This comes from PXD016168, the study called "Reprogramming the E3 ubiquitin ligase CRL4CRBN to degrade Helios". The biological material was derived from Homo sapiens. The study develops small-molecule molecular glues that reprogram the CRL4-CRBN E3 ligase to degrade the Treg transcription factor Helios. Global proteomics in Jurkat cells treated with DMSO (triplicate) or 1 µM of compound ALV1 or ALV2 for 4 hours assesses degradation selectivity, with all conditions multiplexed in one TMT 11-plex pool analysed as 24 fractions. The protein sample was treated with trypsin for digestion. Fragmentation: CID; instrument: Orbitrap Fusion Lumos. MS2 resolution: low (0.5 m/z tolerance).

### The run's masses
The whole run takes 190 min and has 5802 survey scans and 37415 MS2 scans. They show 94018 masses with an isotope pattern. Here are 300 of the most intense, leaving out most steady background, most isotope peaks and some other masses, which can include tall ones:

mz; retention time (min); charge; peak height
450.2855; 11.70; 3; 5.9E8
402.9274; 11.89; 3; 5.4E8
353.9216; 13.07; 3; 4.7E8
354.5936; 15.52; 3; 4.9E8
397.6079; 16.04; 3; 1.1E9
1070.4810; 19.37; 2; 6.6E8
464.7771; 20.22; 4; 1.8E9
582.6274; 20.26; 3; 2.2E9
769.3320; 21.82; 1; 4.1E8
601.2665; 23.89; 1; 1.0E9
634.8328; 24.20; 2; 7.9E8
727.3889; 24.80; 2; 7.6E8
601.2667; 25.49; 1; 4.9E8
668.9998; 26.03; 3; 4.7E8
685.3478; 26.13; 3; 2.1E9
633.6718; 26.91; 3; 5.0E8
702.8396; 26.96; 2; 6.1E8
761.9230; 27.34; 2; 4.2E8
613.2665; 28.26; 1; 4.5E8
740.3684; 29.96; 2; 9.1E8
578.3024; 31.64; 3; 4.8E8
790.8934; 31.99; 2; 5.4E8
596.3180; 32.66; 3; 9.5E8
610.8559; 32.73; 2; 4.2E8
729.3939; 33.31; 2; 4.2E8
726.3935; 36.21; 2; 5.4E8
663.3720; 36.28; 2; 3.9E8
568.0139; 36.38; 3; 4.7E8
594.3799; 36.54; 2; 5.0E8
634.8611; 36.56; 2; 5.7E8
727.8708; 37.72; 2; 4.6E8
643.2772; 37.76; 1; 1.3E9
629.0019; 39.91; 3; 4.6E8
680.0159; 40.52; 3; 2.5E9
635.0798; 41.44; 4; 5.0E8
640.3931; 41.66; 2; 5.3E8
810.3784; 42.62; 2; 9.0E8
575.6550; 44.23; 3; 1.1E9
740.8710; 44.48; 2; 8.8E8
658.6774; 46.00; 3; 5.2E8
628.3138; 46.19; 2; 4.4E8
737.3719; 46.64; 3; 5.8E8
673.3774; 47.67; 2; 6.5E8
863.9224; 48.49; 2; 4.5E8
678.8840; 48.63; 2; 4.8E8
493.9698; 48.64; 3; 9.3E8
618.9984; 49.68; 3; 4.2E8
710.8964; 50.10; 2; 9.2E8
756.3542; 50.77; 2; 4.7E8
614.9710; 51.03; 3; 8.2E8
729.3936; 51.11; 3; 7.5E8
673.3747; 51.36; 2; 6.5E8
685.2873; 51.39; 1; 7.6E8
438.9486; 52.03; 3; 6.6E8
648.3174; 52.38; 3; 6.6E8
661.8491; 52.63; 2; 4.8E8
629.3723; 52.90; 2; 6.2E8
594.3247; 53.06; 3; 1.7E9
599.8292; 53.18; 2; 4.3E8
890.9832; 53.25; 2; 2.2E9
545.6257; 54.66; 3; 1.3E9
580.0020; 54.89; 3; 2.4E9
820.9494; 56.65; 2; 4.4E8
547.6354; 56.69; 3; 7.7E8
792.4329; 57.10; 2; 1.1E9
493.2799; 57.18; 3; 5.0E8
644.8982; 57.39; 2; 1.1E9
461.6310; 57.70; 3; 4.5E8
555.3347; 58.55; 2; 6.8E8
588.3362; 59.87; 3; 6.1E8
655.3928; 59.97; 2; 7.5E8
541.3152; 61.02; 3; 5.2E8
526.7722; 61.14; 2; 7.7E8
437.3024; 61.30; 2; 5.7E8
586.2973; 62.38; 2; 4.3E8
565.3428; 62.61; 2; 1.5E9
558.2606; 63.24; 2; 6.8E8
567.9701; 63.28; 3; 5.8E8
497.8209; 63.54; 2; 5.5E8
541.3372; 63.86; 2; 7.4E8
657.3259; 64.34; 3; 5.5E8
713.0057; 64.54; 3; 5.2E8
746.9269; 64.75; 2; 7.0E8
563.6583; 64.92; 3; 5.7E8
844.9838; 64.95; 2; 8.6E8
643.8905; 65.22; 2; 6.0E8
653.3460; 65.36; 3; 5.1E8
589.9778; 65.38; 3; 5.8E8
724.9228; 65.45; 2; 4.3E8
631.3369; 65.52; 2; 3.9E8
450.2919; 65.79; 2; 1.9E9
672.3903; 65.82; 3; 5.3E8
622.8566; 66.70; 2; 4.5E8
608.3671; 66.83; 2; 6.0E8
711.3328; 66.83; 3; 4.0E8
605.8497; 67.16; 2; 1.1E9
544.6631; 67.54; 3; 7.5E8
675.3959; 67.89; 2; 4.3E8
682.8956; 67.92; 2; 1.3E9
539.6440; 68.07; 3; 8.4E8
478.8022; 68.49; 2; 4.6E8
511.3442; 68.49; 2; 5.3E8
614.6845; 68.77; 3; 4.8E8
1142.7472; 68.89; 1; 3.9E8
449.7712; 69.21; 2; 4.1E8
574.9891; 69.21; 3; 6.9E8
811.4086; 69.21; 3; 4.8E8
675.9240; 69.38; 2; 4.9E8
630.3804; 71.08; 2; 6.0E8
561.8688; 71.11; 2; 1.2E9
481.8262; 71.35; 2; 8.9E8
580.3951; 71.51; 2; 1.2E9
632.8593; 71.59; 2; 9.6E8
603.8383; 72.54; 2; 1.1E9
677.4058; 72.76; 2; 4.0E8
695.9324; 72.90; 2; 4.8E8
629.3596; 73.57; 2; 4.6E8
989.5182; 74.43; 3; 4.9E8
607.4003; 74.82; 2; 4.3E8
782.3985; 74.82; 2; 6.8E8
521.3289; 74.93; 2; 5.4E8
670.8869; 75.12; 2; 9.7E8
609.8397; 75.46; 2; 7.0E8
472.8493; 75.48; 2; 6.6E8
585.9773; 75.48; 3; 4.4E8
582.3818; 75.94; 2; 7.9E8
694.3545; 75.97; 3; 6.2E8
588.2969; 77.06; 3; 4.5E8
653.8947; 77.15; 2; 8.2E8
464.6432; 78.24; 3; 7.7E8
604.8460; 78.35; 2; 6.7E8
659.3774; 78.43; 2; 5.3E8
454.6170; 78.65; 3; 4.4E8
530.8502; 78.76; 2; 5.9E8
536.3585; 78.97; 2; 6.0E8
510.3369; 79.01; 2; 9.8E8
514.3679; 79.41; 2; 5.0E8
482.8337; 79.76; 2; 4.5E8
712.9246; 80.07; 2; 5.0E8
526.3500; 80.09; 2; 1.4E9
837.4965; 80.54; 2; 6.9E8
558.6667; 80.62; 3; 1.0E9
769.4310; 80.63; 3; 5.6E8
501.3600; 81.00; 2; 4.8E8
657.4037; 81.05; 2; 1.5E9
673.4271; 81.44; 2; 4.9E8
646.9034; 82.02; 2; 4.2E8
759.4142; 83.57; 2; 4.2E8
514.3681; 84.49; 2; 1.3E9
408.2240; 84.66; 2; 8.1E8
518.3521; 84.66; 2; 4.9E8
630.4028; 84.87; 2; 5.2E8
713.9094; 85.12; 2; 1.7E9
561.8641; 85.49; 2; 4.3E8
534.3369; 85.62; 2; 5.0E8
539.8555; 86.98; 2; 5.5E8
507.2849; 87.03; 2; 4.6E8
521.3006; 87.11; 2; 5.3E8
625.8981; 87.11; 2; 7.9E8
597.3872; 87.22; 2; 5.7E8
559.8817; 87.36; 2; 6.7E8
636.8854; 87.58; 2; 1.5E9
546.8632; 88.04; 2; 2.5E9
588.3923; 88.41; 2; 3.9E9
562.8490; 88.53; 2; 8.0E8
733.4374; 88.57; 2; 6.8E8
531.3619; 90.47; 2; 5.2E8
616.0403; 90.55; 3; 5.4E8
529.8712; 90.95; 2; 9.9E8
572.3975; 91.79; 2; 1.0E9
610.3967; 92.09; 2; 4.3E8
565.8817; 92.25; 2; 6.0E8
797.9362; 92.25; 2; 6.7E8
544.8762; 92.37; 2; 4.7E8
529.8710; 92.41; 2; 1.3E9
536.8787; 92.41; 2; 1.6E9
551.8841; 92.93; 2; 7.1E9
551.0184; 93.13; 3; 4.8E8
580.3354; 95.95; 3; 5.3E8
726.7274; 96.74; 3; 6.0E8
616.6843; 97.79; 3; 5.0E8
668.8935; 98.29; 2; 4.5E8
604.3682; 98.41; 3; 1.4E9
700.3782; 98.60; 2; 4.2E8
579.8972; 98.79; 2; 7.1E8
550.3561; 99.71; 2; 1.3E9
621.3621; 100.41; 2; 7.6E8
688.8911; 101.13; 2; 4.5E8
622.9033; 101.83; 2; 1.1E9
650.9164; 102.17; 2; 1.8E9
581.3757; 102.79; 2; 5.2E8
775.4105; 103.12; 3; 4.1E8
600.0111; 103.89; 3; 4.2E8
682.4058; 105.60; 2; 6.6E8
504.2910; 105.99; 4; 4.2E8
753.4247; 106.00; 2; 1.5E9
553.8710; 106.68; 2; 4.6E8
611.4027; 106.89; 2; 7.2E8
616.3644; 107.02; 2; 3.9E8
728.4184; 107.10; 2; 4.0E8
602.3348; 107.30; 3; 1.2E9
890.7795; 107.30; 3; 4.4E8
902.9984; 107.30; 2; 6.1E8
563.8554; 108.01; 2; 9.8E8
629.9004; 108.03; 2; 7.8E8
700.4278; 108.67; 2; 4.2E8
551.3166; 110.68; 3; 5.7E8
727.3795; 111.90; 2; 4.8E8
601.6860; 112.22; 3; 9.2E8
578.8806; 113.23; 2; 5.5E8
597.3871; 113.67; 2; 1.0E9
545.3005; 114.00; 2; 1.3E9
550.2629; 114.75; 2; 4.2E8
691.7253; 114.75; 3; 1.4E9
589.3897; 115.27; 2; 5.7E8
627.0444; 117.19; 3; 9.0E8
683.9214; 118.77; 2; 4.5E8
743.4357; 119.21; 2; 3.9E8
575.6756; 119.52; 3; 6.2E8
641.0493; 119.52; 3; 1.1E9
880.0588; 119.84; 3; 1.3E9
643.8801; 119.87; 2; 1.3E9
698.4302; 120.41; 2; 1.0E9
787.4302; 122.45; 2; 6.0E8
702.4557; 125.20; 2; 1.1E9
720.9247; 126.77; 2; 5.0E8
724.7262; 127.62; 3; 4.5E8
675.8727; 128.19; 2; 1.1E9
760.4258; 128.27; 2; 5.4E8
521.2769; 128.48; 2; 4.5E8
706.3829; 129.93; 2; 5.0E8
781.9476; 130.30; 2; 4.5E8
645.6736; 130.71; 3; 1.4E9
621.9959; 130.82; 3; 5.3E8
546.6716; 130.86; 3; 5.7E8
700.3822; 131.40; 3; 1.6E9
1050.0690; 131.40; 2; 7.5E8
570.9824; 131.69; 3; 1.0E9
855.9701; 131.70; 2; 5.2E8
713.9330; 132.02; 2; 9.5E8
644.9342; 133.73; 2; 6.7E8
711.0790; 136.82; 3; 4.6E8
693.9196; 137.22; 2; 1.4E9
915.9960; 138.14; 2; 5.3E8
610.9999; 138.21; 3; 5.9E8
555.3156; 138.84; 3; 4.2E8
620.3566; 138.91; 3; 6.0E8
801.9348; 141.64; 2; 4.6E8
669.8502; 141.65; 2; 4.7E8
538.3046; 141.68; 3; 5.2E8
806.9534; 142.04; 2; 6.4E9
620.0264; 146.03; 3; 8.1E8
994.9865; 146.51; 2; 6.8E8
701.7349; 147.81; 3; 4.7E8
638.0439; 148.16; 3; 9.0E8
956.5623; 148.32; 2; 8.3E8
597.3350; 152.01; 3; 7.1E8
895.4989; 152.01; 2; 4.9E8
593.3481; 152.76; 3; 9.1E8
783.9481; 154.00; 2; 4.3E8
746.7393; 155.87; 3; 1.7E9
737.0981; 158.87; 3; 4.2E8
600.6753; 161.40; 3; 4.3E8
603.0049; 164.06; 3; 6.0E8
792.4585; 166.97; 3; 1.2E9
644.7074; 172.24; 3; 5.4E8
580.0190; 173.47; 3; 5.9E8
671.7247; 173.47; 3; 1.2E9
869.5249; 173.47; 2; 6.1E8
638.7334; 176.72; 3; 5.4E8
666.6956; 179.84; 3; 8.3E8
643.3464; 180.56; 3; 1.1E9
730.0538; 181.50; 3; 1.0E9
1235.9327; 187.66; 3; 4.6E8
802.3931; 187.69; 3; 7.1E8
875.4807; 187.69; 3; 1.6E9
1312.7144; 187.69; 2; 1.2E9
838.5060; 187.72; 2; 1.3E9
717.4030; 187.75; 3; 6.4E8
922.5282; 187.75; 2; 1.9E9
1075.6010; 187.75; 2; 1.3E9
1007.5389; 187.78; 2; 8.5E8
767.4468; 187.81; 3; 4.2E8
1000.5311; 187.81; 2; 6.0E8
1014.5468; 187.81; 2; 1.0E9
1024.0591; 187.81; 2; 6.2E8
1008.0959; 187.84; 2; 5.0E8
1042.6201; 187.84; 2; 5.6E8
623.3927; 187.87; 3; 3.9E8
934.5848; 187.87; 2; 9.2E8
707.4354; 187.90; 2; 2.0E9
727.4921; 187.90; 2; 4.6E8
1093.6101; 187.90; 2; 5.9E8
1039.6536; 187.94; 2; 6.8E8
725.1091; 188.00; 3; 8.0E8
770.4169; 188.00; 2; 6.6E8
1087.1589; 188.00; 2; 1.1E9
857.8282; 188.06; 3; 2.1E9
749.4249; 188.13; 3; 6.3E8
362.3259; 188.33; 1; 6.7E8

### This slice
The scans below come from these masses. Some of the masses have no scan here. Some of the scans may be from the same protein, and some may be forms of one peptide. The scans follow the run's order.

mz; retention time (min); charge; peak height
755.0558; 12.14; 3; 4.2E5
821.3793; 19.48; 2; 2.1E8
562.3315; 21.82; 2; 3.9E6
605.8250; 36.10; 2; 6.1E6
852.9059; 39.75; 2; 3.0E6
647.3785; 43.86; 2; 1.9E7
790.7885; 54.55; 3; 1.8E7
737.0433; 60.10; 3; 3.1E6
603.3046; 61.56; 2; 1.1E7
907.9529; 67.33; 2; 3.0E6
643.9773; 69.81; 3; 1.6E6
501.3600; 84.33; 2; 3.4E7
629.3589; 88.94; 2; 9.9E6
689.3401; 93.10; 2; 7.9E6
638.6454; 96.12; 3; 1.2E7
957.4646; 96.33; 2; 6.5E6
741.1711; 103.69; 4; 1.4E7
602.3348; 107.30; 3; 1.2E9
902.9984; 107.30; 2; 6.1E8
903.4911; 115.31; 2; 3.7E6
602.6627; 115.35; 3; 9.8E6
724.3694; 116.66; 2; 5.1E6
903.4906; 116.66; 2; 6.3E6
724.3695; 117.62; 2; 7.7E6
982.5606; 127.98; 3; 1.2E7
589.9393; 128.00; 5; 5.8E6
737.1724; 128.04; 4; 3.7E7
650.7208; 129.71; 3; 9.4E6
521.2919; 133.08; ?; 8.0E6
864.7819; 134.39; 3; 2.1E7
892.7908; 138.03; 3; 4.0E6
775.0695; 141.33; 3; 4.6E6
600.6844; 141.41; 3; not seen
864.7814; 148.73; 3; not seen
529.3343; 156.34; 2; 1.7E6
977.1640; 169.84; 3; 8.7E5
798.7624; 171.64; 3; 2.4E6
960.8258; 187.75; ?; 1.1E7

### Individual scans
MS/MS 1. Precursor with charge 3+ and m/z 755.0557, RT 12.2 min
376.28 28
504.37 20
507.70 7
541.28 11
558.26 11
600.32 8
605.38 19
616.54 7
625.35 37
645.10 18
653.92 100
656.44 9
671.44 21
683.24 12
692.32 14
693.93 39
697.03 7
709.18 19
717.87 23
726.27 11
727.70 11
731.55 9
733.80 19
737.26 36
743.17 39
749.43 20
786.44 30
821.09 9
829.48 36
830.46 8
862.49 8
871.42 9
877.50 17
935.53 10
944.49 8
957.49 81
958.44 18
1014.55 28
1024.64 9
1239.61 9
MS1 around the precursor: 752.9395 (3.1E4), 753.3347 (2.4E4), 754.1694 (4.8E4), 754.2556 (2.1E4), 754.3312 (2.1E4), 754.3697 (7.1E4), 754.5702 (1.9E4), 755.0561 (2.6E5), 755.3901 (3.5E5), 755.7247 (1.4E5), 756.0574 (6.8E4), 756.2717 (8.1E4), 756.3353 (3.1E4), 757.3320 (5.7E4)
Sequences that fit: {"(tmt)-NQQASAQGPQM(ox)QGSTQK(tmt)": 0.99}
Fragment annotation: {"y1": 376.28, "y2": 504.37, "b8++": 507.70, "b3": 600.32, "y3": 605.38, "y9-H2O++": 616.54, "y9++": 625.35, "y10++": 653.92, "b4": 671.44, "y4": 692.32, "b11++": 693.93, "y11++": 717.87, "y5": 749.43, "b13++": 786.44, "b14-H2O++": 821.09, "b6": 829.48, "b6 isotope": 830.46, "b15-H2O++": 871.42, "y6": 877.50, "b16-H2O++": 935.53, "b16++": 944.49, "b7": 957.49, "b7 isotope": 958.44, "b8": 1014.55, "y7": 1024.64, "b10": 1239.61}

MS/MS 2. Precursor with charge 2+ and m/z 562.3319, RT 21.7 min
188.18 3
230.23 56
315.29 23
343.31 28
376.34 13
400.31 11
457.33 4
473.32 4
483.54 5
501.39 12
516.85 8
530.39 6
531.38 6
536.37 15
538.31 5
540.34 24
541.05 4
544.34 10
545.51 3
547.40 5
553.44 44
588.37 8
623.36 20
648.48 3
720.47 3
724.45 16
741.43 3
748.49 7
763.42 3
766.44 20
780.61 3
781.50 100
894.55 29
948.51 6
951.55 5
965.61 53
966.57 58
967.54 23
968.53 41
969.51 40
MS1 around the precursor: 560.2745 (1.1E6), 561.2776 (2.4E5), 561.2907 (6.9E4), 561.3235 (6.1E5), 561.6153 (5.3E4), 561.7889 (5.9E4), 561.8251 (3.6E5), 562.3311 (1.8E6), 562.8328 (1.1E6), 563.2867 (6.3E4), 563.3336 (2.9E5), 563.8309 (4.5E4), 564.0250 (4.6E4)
Sequences that fit: {"(tmt)-NIHGNALR": 0.55, "(tmt)-GIGSGM(ox)K(tmt)": 0.10}
Another sequence also explains some of the peaks.
Fragment annotation, taking the likeliest candidate: {"b2": 457.33, "y4": 473.32, "y5": 530.39, "precursor-H2O++": 553.44, "a4": 623.36, "b5-NH3": 748.49, "y7-NH3": 763.42, "y7": 780.61}

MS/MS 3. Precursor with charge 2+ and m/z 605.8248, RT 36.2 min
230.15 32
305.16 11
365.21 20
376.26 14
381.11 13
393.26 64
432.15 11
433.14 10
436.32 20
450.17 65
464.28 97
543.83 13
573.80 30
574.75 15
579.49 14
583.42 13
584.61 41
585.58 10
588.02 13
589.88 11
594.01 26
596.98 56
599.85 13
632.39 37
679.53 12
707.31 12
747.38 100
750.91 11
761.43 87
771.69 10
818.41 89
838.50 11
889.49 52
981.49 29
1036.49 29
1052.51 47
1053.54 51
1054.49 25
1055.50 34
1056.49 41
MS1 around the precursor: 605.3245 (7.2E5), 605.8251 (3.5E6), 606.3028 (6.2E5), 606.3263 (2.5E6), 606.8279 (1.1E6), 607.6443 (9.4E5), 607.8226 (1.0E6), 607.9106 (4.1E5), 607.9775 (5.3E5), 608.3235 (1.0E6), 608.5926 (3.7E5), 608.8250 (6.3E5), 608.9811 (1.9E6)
Sequences that fit: {"(tmt)-YAPAEQFR": 0.99}
Fragment annotation: {"y2-NH3": 305.16, "a1": 365.21, "b1": 393.26, "y3-H2O": 432.15, "a2": 436.32, "y3": 450.17, "b2": 464.28, "precursor-H2O++": 596.98, "b4": 632.39, "y6": 747.38, "b5": 761.43, "y7": 818.41, "b6": 889.49, "b7": 1036.49}

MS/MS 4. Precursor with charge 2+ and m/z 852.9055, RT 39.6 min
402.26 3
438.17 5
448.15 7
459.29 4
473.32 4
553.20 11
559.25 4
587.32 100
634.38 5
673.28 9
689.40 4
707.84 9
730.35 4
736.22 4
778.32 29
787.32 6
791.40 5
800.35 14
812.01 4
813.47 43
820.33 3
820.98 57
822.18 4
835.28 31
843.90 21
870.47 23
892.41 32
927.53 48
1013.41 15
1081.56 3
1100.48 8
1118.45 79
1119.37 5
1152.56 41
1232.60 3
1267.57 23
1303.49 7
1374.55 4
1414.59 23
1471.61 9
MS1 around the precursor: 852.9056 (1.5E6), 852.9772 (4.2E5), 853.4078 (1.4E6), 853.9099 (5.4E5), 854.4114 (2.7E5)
Sequences that fit: {"(tmt)-TAGQPEGGPGADFGQS": 0.99}
Fragment annotation: {"b2": 402.26, "y4": 438.17, "b3": 459.29, "y5": 553.20, "a4": 559.25, "b4": 587.32, "y8": 778.32, "b6": 813.47, "y9": 835.28, "precursor-H2O++": 843.90, "b7": 870.47, "y10": 892.41, "b8": 927.53, "b10": 1081.56, "y12-H2O": 1100.48, "y12": 1118.45, "y12 isotope": 1119.37, "b11": 1152.56, "b12": 1267.57, "y14": 1303.49, "y15": 1374.55, "b13": 1414.59, "b14": 1471.61}

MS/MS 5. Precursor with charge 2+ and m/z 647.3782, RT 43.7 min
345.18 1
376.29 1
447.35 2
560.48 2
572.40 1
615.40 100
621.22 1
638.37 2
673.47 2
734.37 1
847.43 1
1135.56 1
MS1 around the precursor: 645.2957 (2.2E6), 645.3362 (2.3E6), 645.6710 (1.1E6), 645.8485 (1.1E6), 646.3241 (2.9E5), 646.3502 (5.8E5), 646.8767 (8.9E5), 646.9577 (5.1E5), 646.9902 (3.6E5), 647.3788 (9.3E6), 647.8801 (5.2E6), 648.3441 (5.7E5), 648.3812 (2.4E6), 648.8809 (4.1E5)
Sequences that fit: {"(tmt)-DM(ox)EIIAK(tmt)": 0.90}
Fragment annotation: {"b1": 345.18, "y1": 376.29, "y2": 447.35, "y3": 560.48, "b4": 734.37, "b5": 847.43}

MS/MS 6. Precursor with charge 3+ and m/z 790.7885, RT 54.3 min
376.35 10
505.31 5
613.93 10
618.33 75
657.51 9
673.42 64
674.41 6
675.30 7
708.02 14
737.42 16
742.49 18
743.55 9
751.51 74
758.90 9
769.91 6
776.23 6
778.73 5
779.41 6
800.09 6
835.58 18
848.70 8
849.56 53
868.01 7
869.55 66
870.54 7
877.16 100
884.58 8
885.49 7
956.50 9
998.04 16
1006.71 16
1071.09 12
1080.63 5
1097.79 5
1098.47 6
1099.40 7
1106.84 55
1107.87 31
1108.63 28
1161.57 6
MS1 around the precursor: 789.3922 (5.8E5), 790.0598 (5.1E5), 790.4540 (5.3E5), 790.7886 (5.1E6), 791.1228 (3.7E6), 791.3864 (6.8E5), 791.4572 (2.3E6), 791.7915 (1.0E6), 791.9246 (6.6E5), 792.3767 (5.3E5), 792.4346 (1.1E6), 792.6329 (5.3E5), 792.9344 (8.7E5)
Sequences that fit: {"(tmt)-EGSDGPLATSK(tmt)PVPAEK(tmt)": 0.99}
Fragment annotation: {"y1": 376.35, "y2": 505.31, "y7++": 613.93, "b4": 618.33, "y8++": 657.51, "y4": 673.42, "y4 isotope": 674.41, "b5": 675.30, "y9++": 708.02, "b11-H2O++": 742.49, "b11++": 751.51, "y12++": 848.70, "b13++": 849.56, "y13-H2O++": 868.01, "y6": 869.55, "y6 isotope": 870.54, "y13++": 877.16, "b7": 885.49, "b8": 956.50, "y16++": 1006.71}

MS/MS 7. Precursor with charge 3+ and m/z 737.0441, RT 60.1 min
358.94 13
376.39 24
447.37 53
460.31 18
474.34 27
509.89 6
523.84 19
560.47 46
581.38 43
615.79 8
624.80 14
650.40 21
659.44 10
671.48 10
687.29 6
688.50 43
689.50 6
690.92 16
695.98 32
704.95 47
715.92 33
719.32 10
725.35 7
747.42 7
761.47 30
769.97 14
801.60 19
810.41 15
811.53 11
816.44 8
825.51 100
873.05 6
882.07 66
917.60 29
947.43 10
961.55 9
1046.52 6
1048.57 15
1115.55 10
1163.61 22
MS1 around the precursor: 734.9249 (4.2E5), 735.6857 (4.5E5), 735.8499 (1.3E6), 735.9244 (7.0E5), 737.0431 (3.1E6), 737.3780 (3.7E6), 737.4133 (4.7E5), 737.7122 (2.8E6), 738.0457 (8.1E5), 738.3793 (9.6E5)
Sequences that fit: {"(tmt)-EYQC(cam)HVDSC(cam)LQLAK(tmt)": 0.99}
Fragment annotation: {"y1": 376.39, "y2": 447.37, "b5++": 474.34, "b6++": 523.84, "y3": 560.47, "b7++": 581.38, "b8-H2O++": 615.79, "b8++": 624.80, "b3": 650.40, "y4-NH3": 671.48, "y4": 688.50, "y4 isotope": 689.50, "b9-H2O++": 695.98, "b9++": 704.95, "b10++": 761.47, "y5": 801.60, "b4": 810.41, "b11-H2O++": 816.44, "b11++": 825.51, "b12-H2O++": 873.05, "b12++": 882.07, "b13++": 917.60, "b5": 947.43, "y6": 961.55, "b6": 1046.52, "y7": 1048.57, "y8": 1163.61}

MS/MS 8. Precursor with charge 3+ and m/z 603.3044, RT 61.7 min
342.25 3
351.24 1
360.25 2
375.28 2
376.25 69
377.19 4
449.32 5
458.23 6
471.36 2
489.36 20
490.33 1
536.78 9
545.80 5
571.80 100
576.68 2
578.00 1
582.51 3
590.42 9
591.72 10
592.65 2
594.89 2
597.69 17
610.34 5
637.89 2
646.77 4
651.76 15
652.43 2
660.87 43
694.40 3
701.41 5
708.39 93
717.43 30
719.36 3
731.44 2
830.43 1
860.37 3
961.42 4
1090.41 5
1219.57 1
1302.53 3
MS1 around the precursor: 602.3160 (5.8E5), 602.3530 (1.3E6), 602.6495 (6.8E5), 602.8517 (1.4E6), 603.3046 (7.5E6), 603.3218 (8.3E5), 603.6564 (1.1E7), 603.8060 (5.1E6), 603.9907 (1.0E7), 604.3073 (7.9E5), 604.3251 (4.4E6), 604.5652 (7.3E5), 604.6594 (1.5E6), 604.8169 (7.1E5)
Sequences that fit: no confident match

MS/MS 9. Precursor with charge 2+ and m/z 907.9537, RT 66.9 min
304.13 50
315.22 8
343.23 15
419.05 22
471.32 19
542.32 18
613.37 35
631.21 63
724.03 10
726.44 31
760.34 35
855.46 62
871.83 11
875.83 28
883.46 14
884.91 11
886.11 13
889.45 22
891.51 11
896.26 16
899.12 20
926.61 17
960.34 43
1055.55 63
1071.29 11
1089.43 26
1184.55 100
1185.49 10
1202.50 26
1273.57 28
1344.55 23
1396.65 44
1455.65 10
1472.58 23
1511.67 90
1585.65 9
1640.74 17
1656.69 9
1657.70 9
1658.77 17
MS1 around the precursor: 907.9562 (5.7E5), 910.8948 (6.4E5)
Sequences that fit: {"(tmt)-LQAALEAEEPDDER": 0.99}
Fragment annotation: {"y2": 304.13, "a1": 315.22, "b1": 343.23, "y3": 419.05, "b2": 471.32, "b3": 542.32, "b4": 613.37, "y5": 631.21, "b5": 726.44, "y6": 760.34, "b6": 855.46, "y7": 889.45, "precursor-H2O++": 899.12, "b7": 926.61, "y8": 960.34, "b8": 1055.55, "y9": 1089.43, "b9": 1184.55, "y10": 1202.50, "y11": 1273.57, "y12": 1344.55, "b11": 1396.65, "y13-NH3": 1455.65, "y13": 1472.58, "b12": 1511.67, "b13": 1640.74}

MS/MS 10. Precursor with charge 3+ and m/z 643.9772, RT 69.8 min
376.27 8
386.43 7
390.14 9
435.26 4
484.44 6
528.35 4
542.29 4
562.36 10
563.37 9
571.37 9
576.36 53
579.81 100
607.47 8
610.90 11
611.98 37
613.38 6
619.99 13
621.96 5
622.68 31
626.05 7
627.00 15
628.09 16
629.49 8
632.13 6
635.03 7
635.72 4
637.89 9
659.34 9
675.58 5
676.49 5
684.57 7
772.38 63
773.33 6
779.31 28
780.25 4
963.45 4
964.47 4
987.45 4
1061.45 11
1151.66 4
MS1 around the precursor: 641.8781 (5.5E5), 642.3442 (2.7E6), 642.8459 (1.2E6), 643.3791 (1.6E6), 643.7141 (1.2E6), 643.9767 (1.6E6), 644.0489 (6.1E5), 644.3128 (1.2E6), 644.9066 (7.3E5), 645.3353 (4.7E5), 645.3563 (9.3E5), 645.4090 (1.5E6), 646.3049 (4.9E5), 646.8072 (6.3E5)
Sequences that fit: {"(tmt)-EWNLPPNAPAC(cam)M(ox)ER": 0.90}
Fragment annotation: {"y6++": 390.14, "b8++": 576.36, "y10++": 579.81, "precursor-H2O+++": 637.89, "b3": 659.34, "b4": 772.38, "b4 isotope": 773.33, "y6": 779.31, "y6 isotope": 780.25, "y9": 1061.45, "b8": 1151.66}

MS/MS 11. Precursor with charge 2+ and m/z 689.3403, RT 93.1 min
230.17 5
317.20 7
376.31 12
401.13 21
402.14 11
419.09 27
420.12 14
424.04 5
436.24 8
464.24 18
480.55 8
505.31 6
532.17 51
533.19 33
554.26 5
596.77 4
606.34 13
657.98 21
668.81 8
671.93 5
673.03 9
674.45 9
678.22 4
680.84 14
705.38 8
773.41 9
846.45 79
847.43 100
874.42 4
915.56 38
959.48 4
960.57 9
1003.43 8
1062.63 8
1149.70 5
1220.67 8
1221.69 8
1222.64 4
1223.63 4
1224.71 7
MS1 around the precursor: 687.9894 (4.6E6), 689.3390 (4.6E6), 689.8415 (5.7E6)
Sequences that fit: unassigned

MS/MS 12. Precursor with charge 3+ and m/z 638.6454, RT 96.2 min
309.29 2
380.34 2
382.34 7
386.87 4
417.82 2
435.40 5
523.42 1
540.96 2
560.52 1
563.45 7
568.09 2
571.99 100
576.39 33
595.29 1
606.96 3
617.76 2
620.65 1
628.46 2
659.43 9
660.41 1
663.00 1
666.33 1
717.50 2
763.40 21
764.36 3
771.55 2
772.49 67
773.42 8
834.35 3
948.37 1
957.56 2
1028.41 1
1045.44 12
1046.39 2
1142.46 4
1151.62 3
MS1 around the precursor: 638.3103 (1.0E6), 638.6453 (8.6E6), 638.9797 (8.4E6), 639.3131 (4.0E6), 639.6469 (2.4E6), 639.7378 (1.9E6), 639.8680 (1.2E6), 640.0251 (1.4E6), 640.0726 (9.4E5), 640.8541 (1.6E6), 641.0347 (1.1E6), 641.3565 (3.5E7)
Relative to scan 10, the neutral mass is about 16.00 Da lighter. Shared peaks include that scan's b3, b4, b8 and b8++. Shifted by that mass, divided by the ion's charge: scan 10's y6 to 763.40, y6++ to 382.34, y9 to 1045.44, y10++ to 571.99.
Sequences that fit: {"(tmt)-EWNLPPNAPAC(cam)MER": 0.99}
Fragment annotation: {"y6++": 382.34, "b4++": 386.87, "y10++": 571.99, "b8++": 576.39, "y4": 595.29, "b3": 659.43, "b3 isotope": 660.41, "y5": 666.33, "y6": 763.40, "y6 isotope": 764.36, "b4": 772.49, "b4 isotope": 773.42, "y7": 834.35, "y9": 1045.44, "y9 isotope": 1046.39, "y10": 1142.46, "b8": 1151.62}

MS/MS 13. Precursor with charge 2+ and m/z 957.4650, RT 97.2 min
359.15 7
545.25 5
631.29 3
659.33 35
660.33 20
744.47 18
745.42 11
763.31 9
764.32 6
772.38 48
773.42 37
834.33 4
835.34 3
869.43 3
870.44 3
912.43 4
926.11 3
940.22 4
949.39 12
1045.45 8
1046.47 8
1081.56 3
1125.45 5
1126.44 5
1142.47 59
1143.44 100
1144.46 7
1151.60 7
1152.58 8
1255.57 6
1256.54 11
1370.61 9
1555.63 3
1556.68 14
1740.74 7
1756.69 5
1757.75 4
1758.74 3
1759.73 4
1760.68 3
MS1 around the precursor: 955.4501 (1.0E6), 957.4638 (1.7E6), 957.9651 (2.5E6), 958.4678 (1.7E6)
Same neutral mass as scan 12, in a different charge state. Recurring here: that scan's b3, b4, b8, y6, y7, y9 and y10.
Sequences that fit: {"(tmt)-EWNLPPNAPAC(cam)MER": 0.99}
Fragment annotation: {"b1": 359.15, "b2": 545.25, "a3": 631.29, "b3": 659.33, "a4": 744.47, "y6": 763.31, "b4": 772.38, "y7": 834.33, "y7 isotope": 835.34, "b5": 869.43, "b6-NH3": 949.39, "y9": 1045.45, "y10-NH3": 1125.45, "y10": 1142.47, "b8": 1151.60, "y11": 1255.57, "y13": 1555.63}

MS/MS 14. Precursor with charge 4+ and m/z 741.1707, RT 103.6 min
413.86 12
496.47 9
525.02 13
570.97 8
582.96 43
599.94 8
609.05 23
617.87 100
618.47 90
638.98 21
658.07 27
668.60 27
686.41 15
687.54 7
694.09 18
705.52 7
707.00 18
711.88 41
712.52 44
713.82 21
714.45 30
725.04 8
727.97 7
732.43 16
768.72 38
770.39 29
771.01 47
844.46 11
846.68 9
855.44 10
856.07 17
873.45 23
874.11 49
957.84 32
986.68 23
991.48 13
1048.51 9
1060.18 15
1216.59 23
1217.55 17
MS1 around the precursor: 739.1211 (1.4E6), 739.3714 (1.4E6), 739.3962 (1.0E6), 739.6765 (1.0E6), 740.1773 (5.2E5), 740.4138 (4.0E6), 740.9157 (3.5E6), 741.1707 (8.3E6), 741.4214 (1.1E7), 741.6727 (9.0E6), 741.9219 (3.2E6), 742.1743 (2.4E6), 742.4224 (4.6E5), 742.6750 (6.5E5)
Sequences that fit: {"(tmt)-SLNAASAM(ox)GPAPLISTPPSRPPQVK(tmt)": 0.90}
Fragment annotation: {"b8++": 496.47, "y14+++": 582.96, "y9++": 617.87, "y16+++": 638.98, "y10++": 668.60, "b5": 686.41, "b5 isotope": 687.54, "y18+++": 707.00, "y11++": 711.88, "b13++": 713.82, "y12++": 768.72, "b14++": 770.39, "b7": 844.46, "b16-H2O++": 855.44, "y14++": 873.45, "y16++": 957.84, "b8": 991.48, "b9": 1048.51, "b11": 1216.59, "b11 isotope": 1217.55}

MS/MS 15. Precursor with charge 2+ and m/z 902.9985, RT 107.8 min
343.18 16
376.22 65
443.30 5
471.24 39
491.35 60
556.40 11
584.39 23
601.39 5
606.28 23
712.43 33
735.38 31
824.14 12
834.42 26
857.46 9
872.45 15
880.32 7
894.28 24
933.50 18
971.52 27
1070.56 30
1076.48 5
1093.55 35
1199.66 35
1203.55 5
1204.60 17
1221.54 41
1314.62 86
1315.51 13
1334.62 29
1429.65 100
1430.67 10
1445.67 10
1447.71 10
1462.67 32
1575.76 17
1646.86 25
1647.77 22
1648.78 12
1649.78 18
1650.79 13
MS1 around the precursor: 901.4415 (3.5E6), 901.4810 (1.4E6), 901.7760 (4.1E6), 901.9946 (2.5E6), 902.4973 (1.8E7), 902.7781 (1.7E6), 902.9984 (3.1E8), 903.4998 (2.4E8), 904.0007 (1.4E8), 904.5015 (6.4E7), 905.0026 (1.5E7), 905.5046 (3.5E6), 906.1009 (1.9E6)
Sequences that fit: {"(tmt)-LQIQC(cam)VVEDDK(tmt)": 0.99}
Fragment annotation: {"b1": 343.18, "y1": 376.22, "a2": 443.30, "b2": 471.24, "y2": 491.35, "a3": 556.40, "b3": 584.39, "y3": 606.28, "b4": 712.43, "y4": 735.38, "y5": 834.42, "b5": 872.45, "precursor-H2O++": 894.28, "y6": 933.50, "b6": 971.52, "b7": 1070.56, "y7-NH3": 1076.48, "y7": 1093.55, "b8": 1199.66, "y8-H2O": 1203.55, "y8-NH3": 1204.60, "y8": 1221.54, "b9": 1314.62, "b9 isotope": 1315.51, "y9": 1334.62, "b10": 1429.65, "b10 isotope": 1430.67, "y10-NH3": 1445.67, "y10": 1462.67}

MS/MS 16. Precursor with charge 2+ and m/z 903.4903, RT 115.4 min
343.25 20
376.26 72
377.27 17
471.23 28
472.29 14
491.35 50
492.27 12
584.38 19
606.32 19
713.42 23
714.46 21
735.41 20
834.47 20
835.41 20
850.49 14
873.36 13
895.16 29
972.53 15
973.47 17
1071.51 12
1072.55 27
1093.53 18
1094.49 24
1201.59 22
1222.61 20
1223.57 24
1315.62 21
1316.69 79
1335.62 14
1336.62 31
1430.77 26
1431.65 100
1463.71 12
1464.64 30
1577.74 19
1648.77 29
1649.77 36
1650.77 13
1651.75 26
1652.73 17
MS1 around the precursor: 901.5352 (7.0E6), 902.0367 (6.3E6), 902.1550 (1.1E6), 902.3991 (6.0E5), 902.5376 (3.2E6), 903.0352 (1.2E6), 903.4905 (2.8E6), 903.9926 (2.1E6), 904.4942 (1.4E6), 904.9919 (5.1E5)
Against scan 15, this peptide measures about 0.98 Da heavier. The peaks in common include scan 15's b2, b3, y1, y2, y3, y4, y5 and y7.
Sequences that fit: {"(tmt)-LQIQ(deam)C(cam)VVEDDK(tmt)": 0.99}
Fragment annotation: {"b1": 343.25, "y1": 376.26, "y1 isotope": 377.27, "b2": 471.23, "y2": 491.35, "y2 isotope": 492.27, "b3": 584.38, "y3": 606.32, "b4": 713.42, "y4": 735.41, "y5": 834.47, "b5": 873.36, "b6": 972.53, "b7": 1071.51, "y7": 1093.53, "y8": 1222.61, "b9": 1315.62, "y9": 1335.62, "b10": 1430.77, "y10": 1463.71}

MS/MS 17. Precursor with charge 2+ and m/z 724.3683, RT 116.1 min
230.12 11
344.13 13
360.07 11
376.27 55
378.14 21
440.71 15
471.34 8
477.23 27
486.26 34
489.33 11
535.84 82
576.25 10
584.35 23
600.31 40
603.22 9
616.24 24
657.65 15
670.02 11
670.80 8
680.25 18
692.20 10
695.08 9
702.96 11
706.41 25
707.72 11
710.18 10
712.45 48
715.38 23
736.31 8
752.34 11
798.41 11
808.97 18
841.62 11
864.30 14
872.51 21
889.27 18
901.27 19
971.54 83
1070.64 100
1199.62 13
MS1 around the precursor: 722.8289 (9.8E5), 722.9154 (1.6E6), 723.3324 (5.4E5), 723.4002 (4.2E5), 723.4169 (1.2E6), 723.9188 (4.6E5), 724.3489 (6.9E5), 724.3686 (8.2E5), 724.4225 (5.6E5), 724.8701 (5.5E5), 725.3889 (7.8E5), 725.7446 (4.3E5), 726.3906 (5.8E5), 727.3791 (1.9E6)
Compared with scan 15, this peptide measures about 357.26 Da lighter. The peaks in common include that scan's b2, b3, b4, b5, b6, b7 and b8. Shifted by that mass: scan 15's y4 to 378.14 (y3 here), y5 to 477.23 (y4 here), y6 to 576.25 (y5 here), y7 to 736.31 (y6 here), y8 to 864.30 (y7 here).
Sequences that fit: {"(tmt)-LQIQC(cam)VVEDD": 0.99}
Fragment annotation: {"y3-H2O": 360.07, "y3": 378.14, "b2": 471.34, "y4": 477.23, "y5": 576.25, "b3": 584.35, "b4": 712.45, "precursor-H2O++": 715.38, "y6": 736.31, "y7": 864.30, "b5": 872.51, "b6": 971.54, "b7": 1070.64, "b8": 1199.62}

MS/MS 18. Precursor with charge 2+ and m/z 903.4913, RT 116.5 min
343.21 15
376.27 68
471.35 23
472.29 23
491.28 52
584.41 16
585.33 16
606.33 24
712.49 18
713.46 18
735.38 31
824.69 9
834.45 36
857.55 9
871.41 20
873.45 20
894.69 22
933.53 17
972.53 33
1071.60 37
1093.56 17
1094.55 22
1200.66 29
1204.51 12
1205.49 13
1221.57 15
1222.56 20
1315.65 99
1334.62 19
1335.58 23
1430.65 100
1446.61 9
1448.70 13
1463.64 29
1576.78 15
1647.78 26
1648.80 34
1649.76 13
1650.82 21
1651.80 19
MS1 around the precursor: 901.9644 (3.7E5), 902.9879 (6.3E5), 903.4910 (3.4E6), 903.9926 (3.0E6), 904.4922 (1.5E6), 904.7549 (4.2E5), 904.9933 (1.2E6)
Same precursor as scan 16. The peaks in common include that scan's y2, y3, y4, y5, y7, y8, y9 and y10.
Sequences that fit: {"(tmt)-LQIQ(deam)C(cam)VVEDDK(tmt)": 0.70, "(tmt)-LQ(deam)IQC(cam)VVEDDK(tmt)": 0.30}
The doubt is over which residue is modified.
Fragment annotation, taking the likeliest candidate: {"b1": 343.21, "y1": 376.27, "b2": 471.35, "y2": 491.28, "b3": 584.41, "y3": 606.33, "b4": 713.46, "y4": 735.38, "y5": 834.45, "b5": 873.45, "precursor-H2O++": 894.69, "y6": 933.53, "b6": 972.53, "b7": 1071.60, "y7": 1093.56, "b8": 1200.66, "y8-H2O": 1204.51, "y8-NH3": 1205.49, "y8": 1222.56, "b9": 1315.65, "y9": 1335.58, "b10": 1430.65, "y10-NH3": 1446.61, "y10": 1463.64}

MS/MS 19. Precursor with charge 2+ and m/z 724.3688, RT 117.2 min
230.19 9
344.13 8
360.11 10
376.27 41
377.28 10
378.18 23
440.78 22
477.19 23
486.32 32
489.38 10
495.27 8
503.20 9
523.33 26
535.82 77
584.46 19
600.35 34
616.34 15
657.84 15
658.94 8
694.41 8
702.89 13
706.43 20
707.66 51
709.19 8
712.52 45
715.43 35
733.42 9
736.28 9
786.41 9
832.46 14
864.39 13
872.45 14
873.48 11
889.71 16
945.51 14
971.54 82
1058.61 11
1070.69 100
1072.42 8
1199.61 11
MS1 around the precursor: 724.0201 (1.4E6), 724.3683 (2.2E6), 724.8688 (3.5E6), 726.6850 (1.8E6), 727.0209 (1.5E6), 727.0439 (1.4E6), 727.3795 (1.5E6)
Same precursor as scan 17. Recurring here: scan 17's b5, b6, b7, b8, y3, y4, y6 and y7.
Sequences that fit: {"(tmt)-LQIQC(cam)VVEDD": 0.99}
Fragment annotation: {"y3-H2O": 360.11, "y3": 378.18, "y4": 477.19, "b3": 584.46, "b4-H2O": 694.41, "b4": 712.52, "precursor-H2O++": 715.43, "y6": 736.28, "y7": 864.39, "b5": 872.45, "b6": 971.54, "b7": 1070.69, "b8": 1199.61}

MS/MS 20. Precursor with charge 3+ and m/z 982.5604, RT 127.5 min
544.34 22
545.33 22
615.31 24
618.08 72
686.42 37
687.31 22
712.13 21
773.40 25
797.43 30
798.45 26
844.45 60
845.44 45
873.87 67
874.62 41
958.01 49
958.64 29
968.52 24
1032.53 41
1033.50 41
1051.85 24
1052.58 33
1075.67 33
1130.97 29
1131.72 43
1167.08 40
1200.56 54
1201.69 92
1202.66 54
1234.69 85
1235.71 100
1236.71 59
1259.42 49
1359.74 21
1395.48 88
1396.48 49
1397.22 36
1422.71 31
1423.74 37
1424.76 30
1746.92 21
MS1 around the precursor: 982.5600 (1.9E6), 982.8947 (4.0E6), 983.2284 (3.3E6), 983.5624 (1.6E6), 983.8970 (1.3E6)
Relative to scan 14, this peptide measures about 15.99 Da lighter. Shared peaks include scan 14's b5, b7, y9++, y11++, y14++ and y16++. Moved by the same mass: scan 14's b9 to 1032.53, b11 to 1200.56.
Sequences that fit: {"(tmt)-SLNAASAMGPAPLISTPPSRPPQVK(tmt)": 0.90}
Fragment annotation: {"b3": 544.34, "b4": 615.31, "y9++": 618.08, "b5": 686.42, "y11++": 712.13, "b6": 773.40, "y5": 797.43, "b7": 844.45, "y14++": 873.87, "y16++": 958.01, "b9": 1032.53, "y18++": 1051.85, "y20++": 1130.97, "b11": 1200.56, "y22++": 1201.69, "y9": 1234.69, "y11": 1422.71}

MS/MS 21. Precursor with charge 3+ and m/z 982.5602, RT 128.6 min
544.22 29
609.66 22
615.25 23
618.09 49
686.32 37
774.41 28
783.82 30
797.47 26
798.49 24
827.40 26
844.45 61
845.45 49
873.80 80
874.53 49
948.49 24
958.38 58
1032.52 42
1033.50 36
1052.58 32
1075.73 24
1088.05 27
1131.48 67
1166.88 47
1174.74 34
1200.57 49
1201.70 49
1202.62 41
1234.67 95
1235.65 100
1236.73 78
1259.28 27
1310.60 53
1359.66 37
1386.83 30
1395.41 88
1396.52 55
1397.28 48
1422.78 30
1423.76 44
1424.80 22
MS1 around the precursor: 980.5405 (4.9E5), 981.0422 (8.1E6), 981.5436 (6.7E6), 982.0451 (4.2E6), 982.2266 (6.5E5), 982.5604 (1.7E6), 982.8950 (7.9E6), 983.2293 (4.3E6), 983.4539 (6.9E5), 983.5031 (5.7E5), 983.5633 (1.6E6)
The same precursor as scan 20. Shared peaks include that scan's b5, b7, b9, b11, y5, y9, y11 and y14++.
Sequences that fit: {"(tmt)-SLNAASAMGPAPLISTPPSRPPQVK(tmt)": 0.90}
Fragment annotation: {"b3": 544.22, "b4": 615.25, "b5": 686.32, "y5": 797.47, "b7-NH3": 827.40, "b7": 844.45, "y14++": 873.80, "y16-H2O++": 948.49, "b9": 1032.52, "b11": 1200.57, "y9": 1234.67, "y11": 1422.78}

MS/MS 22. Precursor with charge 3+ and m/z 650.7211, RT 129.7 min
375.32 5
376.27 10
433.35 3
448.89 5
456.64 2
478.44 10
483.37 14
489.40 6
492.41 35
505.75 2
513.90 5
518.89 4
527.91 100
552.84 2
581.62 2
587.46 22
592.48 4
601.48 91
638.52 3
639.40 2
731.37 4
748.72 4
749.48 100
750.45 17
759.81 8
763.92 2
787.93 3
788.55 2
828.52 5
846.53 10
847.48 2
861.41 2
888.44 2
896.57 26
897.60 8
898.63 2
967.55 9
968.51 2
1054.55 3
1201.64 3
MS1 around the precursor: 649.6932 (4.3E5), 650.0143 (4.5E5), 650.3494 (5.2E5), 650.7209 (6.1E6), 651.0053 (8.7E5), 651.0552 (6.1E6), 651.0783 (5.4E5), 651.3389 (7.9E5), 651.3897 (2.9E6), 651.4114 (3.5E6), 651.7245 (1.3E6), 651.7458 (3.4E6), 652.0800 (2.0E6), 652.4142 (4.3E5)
Sequences that fit: {"(tmt)-TILTTSHAFPYIK(tmt)": 0.99}
Fragment annotation: {"y4++": 375.32, "y1": 376.27, "y5++": 448.89, "b7-H2O++": 483.37, "y2": 489.40, "b7++": 492.41, "b8-H2O++": 518.89, "b8++": 527.91, "y7++": 552.84, "y8-H2O++": 587.46, "b9-H2O++": 592.48, "b9++": 601.48, "y4": 749.48, "y4 isotope": 750.45, "b12++": 787.93, "b6-H2O": 828.52, "b6": 846.53, "b6 isotope": 847.48, "y5": 896.57, "y5 isotope": 897.60, "y6": 967.55, "y6 isotope": 968.51, "b8": 1054.55, "b9": 1201.64}

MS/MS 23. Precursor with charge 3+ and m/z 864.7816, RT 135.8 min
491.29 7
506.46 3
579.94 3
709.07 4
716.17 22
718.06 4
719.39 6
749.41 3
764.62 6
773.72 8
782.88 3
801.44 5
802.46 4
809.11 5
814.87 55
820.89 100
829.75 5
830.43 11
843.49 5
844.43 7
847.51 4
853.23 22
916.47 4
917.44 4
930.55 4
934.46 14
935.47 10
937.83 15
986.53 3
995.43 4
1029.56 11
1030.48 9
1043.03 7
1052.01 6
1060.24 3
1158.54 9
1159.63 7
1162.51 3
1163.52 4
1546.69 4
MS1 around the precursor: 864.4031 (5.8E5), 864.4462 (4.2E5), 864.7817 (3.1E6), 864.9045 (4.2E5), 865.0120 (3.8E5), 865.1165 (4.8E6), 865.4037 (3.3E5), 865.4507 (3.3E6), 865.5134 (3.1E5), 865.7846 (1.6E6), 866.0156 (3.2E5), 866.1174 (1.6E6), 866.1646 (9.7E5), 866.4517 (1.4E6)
Sequences that fit: {"(tmt)-LEEELSVEGNTDINTDLK(tmt)D": 0.99}
Fragment annotation: {"y2": 491.29, "b11++": 716.17, "y11++": 718.06, "y4": 719.39, "y12++": 782.88, "b13-H2O++": 820.89, "b5": 843.49, "y6-H2O": 916.47, "y6-NH3": 917.44, "b6": 930.55, "y6": 934.46, "y6 isotope": 935.47, "b15++": 937.83, "b7": 1029.56, "b7 isotope": 1030.48, "b8": 1158.54, "b8 isotope": 1159.63, "y8": 1162.51, "y12-NH3": 1546.69}

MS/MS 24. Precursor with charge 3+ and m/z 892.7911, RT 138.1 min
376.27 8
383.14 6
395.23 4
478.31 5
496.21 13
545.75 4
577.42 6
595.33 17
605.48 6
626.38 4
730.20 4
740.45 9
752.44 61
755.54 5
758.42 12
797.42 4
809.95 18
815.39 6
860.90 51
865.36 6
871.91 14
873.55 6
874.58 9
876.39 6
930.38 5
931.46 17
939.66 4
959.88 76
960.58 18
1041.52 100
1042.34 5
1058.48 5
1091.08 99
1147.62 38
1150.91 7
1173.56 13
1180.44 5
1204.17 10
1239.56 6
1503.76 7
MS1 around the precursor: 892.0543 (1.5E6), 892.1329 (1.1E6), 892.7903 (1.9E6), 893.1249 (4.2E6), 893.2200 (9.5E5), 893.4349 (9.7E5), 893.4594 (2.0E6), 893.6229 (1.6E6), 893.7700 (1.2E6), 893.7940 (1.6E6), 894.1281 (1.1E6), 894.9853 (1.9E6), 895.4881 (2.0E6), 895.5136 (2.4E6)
Sequences that fit: {"TPALIVYGDQDPMGQTSFEHLK(tmt)": 0.99}
Fragment annotation: {"y1": 376.27, "b4": 383.14, "b5-H2O": 478.31, "b5": 496.21, "y7++": 545.75, "b6-H2O": 577.42, "b6": 595.33, "y3": 626.38, "b7-H2O": 740.45, "y11++": 752.44, "y4": 755.54, "b7": 758.42, "b8-H2O": 797.42, "y12++": 809.95, "b8": 815.39, "b9": 930.38, "y14++": 931.46, "y15++": 959.88, "y16++": 1041.52, "b10": 1058.48, "y17++": 1091.08, "y18++": 1147.62, "b21++": 1150.91, "b11": 1173.56, "y19++": 1204.17, "y20++": 1239.56, "y11": 1503.76}

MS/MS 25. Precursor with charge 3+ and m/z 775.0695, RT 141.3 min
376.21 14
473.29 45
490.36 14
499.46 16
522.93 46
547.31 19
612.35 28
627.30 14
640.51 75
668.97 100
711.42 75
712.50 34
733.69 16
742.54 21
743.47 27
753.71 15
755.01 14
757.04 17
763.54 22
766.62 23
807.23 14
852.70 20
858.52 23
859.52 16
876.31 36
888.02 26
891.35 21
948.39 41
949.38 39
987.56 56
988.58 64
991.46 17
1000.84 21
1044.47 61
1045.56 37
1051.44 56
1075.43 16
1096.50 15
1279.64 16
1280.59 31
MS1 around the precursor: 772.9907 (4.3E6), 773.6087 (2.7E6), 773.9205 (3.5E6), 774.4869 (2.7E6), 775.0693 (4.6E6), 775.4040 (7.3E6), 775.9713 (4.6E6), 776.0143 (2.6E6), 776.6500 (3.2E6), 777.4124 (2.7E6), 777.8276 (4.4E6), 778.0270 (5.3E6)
Sequences that fit: {"(tmt)-LPTAVFEGPSFGYTEHSVR": 0.99}
Fragment annotation: {"b8++": 522.93, "b4": 612.35, "y5": 627.30, "y11++": 640.51, "y12++": 668.97, "b5": 711.42, "b5 isotope": 712.50, "y13++": 733.69, "y14++": 807.23, "b6": 858.52, "b6 isotope": 859.52, "y7": 891.35, "y8": 948.39, "b7": 987.56, "y18++": 991.46, "b8": 1044.47, "b8 isotope": 1045.56, "b18++": 1075.43, "y11": 1279.64}

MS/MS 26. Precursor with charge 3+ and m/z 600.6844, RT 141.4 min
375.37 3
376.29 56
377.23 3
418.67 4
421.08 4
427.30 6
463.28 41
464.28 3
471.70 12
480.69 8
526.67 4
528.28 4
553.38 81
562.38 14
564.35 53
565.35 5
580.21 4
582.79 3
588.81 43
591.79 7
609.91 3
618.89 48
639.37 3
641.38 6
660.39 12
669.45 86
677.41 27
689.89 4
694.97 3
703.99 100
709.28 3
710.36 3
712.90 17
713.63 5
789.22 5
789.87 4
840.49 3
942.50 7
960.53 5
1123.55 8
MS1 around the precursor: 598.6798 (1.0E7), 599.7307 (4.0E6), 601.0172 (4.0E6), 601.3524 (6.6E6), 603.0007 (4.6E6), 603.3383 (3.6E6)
Sequences that fit: {"(tmt)-VGAAISMTYITSK(tmt)": 0.99}
Fragment annotation: {"y1": 376.29, "y1 isotope": 377.23, "y2": 463.28, "y2 isotope": 464.28, "b8-H2O++ or y6++": 471.70, "b8++": 480.69, "b4": 528.28, "b9-H2O++": 553.38, "b9++": 562.38, "y3": 564.35, "y3 isotope": 565.35, "y8++": 580.21, "b10-H2O++": 609.91, "b10++": 618.89, "b5": 641.38, "y4-NH3 or b11-H2O++": 660.39, "b11++": 669.45, "y4": 677.41, "b12-H2O++": 703.99, "b12++": 712.90, "y5": 840.49, "b8-H2O": 942.50, "b8": 960.53, "b9": 1123.55}

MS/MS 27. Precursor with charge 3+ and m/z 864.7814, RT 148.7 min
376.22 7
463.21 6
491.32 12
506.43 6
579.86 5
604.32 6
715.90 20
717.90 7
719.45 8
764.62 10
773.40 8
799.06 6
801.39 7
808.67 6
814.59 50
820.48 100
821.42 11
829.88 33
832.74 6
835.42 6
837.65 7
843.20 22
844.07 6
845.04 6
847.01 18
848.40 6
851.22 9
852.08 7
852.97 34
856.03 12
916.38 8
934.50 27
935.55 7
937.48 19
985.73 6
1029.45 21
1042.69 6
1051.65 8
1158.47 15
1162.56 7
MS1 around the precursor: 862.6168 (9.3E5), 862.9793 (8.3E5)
The same precursor as scan 23, but 13 min later. Recurring here: that scan's b8, b11++, b15++, y2, y4, y6, y8 and y11++.
Sequences that fit: {"(tmt)-LEEELSVEGNTDINTDLK(tmt)D": 0.99}
Fragment annotation: {"y2": 491.32, "y3": 604.32, "b11++": 715.90, "y11++": 717.90, "y4": 719.45, "b12-H2O++": 764.62, "b12++ or y12-H2O++": 773.40, "y5": 820.48, "y5 isotope": 821.42, "b13++": 829.88, "b5": 843.20, "b5 isotope": 844.07, "y6-H2O": 916.38, "y6": 934.50, "y6 isotope": 935.55, "b15++": 937.48, "b7": 1029.45, "b17-H2O++": 1042.69, "b17++": 1051.65, "b8": 1158.47, "y8": 1162.56}

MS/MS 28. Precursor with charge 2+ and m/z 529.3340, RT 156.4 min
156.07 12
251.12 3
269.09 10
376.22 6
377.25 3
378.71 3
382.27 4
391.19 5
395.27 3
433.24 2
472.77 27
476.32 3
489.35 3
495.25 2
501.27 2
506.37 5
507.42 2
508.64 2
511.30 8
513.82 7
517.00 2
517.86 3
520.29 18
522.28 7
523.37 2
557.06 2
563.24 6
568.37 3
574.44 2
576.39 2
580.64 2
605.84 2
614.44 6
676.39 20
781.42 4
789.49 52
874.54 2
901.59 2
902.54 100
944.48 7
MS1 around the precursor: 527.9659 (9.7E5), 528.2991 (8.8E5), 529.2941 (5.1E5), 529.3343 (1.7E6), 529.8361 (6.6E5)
Sequences that fit: {"(tmt)-FSVLLLH": 0.99}
Fragment annotation: {"y1": 156.07, "y2-H2O": 251.12, "y2": 269.09, "b1": 377.25, "y3": 382.27, "precursor-H2O++": 520.29, "b3": 563.24, "b4": 676.39, "b5": 789.49, "b6": 902.54}

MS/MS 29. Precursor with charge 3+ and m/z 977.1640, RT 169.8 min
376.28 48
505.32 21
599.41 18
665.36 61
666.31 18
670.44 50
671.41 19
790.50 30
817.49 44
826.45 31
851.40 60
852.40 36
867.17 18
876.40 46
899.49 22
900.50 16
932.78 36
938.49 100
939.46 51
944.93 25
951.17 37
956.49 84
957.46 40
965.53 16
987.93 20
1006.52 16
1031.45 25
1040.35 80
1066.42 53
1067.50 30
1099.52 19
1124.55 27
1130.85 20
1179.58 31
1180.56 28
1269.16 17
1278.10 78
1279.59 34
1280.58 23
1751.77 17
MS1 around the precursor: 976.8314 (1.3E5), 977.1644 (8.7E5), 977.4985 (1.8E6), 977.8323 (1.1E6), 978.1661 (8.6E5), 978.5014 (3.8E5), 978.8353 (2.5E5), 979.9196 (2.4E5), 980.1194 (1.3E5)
Sequences that fit: {"(tmt)-QQLAGN(deam)GGPPEGSLDVLQSWC(cam)EK(tmt)": 0.90}
Fragment annotation: {"y1": 376.28, "y2": 505.32, "b3": 599.41, "y3": 665.36, "y3 isotope": 666.31, "b4": 670.44, "b4 isotope": 671.41, "y4": 851.40, "y4 isotope": 852.40, "b16-H2O++": 867.17, "b16++": 876.40, "b7": 899.49, "b17++": 932.78, "y5": 938.49, "y5 isotope": 939.46, "b8": 956.49, "b8 isotope": 957.46, "b19-H2O++ or b19-NH3++": 1031.45, "b19++": 1040.35, "y6": 1066.42, "y6 isotope": 1067.50, "b20-H2O++ or b20-NH3++": 1124.55, "y19++": 1130.85, "y7": 1179.58, "y7 isotope": 1180.56, "b22++": 1278.10, "b11": 1279.59, "b11 isotope": 1280.58}

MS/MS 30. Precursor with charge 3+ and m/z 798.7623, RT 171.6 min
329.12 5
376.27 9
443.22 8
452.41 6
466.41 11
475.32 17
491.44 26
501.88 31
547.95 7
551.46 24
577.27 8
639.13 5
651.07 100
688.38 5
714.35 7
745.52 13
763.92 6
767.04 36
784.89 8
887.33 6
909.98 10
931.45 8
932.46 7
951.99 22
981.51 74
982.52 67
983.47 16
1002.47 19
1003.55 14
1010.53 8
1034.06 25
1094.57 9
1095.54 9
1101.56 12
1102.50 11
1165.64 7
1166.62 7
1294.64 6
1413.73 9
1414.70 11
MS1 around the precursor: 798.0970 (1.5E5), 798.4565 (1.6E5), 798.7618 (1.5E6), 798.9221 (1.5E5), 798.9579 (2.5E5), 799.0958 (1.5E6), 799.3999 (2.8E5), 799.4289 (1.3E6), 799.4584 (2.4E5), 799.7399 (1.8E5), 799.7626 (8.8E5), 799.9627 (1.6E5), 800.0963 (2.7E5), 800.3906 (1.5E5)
Sequences that fit: {"(tmt)-QLGC(cam)GWAVQALPGLHFTPGR": 0.99}
Fragment annotation: {"y3": 329.12, "b6++": 466.41, "y9++": 491.44, "b7++": 501.88, "y10++": 547.95, "b8++": 551.46, "y5": 577.27, "b10++": 651.07, "b4": 688.38, "y6": 714.35, "b5": 745.52, "b13++": 784.89, "b15++": 909.98, "b6": 931.45, "y9": 981.51, "b7": 1002.47, "b7 isotope": 1003.55, "y10": 1094.57, "b8": 1101.56, "y11": 1165.64, "b11": 1413.73}

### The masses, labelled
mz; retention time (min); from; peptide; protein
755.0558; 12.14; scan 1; (tmt)-NQQASAQGPQM(ox)QGSTQK(tmt); PHC1
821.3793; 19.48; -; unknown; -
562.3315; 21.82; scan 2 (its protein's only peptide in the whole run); (tmt)-NIHGNALR (uncertain); SPECC1, if the peptide is right (rests on one peptide)
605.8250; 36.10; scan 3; (tmt)-YAPAEQFR; PHC1
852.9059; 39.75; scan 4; (tmt)-TAGQPEGGPGADFGQS; USP10
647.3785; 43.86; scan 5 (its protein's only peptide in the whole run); (tmt)-DM(ox)EIIAK(tmt); USP22 (rests on one peptide)
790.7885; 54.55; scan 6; (tmt)-EGSDGPLATSK(tmt)PVPAEK(tmt); SRPRA
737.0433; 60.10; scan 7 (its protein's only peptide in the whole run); (tmt)-EYQC(cam)HVDSC(cam)LQLAK(tmt); UIMC1 (rests on one peptide)
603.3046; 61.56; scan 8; unknown; -
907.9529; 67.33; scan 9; (tmt)-LQAALEAEEPDDER; HNRNPUL1
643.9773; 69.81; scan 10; (tmt)-EWNLPPNAPAC(cam)M(ox)ER; WDR77
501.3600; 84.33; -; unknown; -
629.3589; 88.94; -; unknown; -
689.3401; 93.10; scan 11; unknown; -
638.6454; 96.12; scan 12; (tmt)-EWNLPPNAPAC(cam)MER; WDR77
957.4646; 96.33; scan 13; (tmt)-EWNLPPNAPAC(cam)MER; WDR77
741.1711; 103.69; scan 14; (tmt)-SLNAASAM(ox)GPAPLISTPPSRPPQVK(tmt); SATB1
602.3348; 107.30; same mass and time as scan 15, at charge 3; (tmt)-LQIQC(cam)VVEDDK(tmt); EEF1D (or a close relative)
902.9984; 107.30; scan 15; (tmt)-LQIQC(cam)VVEDDK(tmt); EEF1D (or a close relative)
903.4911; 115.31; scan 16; (tmt)-LQIQ(deam)C(cam)VVEDDK(tmt); EEF1D (or a close relative)
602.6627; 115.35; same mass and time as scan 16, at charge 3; (tmt)-LQIQ(deam)C(cam)VVEDDK(tmt); EEF1D (or a close relative)
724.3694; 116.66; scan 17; (tmt)-LQIQC(cam)VVEDD; EEF1D (or a close relative)
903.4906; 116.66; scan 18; (tmt)-LQIQ(deam)C(cam)VVEDDK(tmt) (site uncertain); EEF1D (or a close relative)
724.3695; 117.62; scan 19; (tmt)-LQIQC(cam)VVEDD; EEF1D (or a close relative)
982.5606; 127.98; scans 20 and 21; (tmt)-SLNAASAMGPAPLISTPPSRPPQVK(tmt); SATB1
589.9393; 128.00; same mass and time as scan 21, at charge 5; (tmt)-SLNAASAMGPAPLISTPPSRPPQVK(tmt); SATB1
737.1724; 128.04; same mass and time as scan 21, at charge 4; (tmt)-SLNAASAMGPAPLISTPPSRPPQVK(tmt); SATB1
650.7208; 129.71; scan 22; (tmt)-TILTTSHAFPYIK(tmt); DOCK7
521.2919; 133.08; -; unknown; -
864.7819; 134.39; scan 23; (tmt)-LEEELSVEGNTDINTDLK(tmt)D; SATB1
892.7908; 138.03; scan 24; TPALIVYGDQDPMGQTSFEHLK(tmt); ABHD14B
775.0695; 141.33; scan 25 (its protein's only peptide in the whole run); (tmt)-LPTAVFEGPSFGYTEHSVR; DTNB (rests on one peptide)
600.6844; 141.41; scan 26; (tmt)-VGAAISMTYITSK(tmt); SRPRA
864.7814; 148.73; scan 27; (tmt)-LEEELSVEGNTDINTDLK(tmt)D; SATB1
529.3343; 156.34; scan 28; (tmt)-FSVLLLH; ABHD14B
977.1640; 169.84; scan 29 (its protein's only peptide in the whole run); (tmt)-QQLAGN(deam)GGPPEGSLDVLQSWC(cam)EK(tmt); STAT5A (or a close relative) (rests on one peptide)
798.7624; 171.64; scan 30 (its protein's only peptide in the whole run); (tmt)-QLGC(cam)GWAVQALPGLHFTPGR; CD6 (rests on one peptide)
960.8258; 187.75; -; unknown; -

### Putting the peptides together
- Scans 1 and 3: 2 peptides of Polyhomeotic-like protein 1 (PHC1, P78364). These scans cover residues 212-228 and 806-813 of its 1004 residues.
- Scans 6 and 26: 2 peptides of Signal recognition particle receptor subunit alpha (SRPRA, P08240). These scans cover residues 175-191 and 597-609 of its 638 residues.
- Scans 14, 20, 21, 23 and 27: 2 peptides of DNA-binding protein SATB1 (SATB1, Q01826). These scans cover residues 451-475 and 745-763 of its 763 residues.
- Scans 15, 16, 17, 18 and 19: 2 peptides of Elongation factor 1-delta (EEF1D, P29692). These scans cover residues 243-253 of its 281 residues. Each could also come from a close relative.
- Scans 24 and 28: 2 peptides of Putative protein-lysine deacylase ABHD14B (ABHD14B, Q96IU4). These scans cover residues 33-39 and 152-173 of its 210 residues.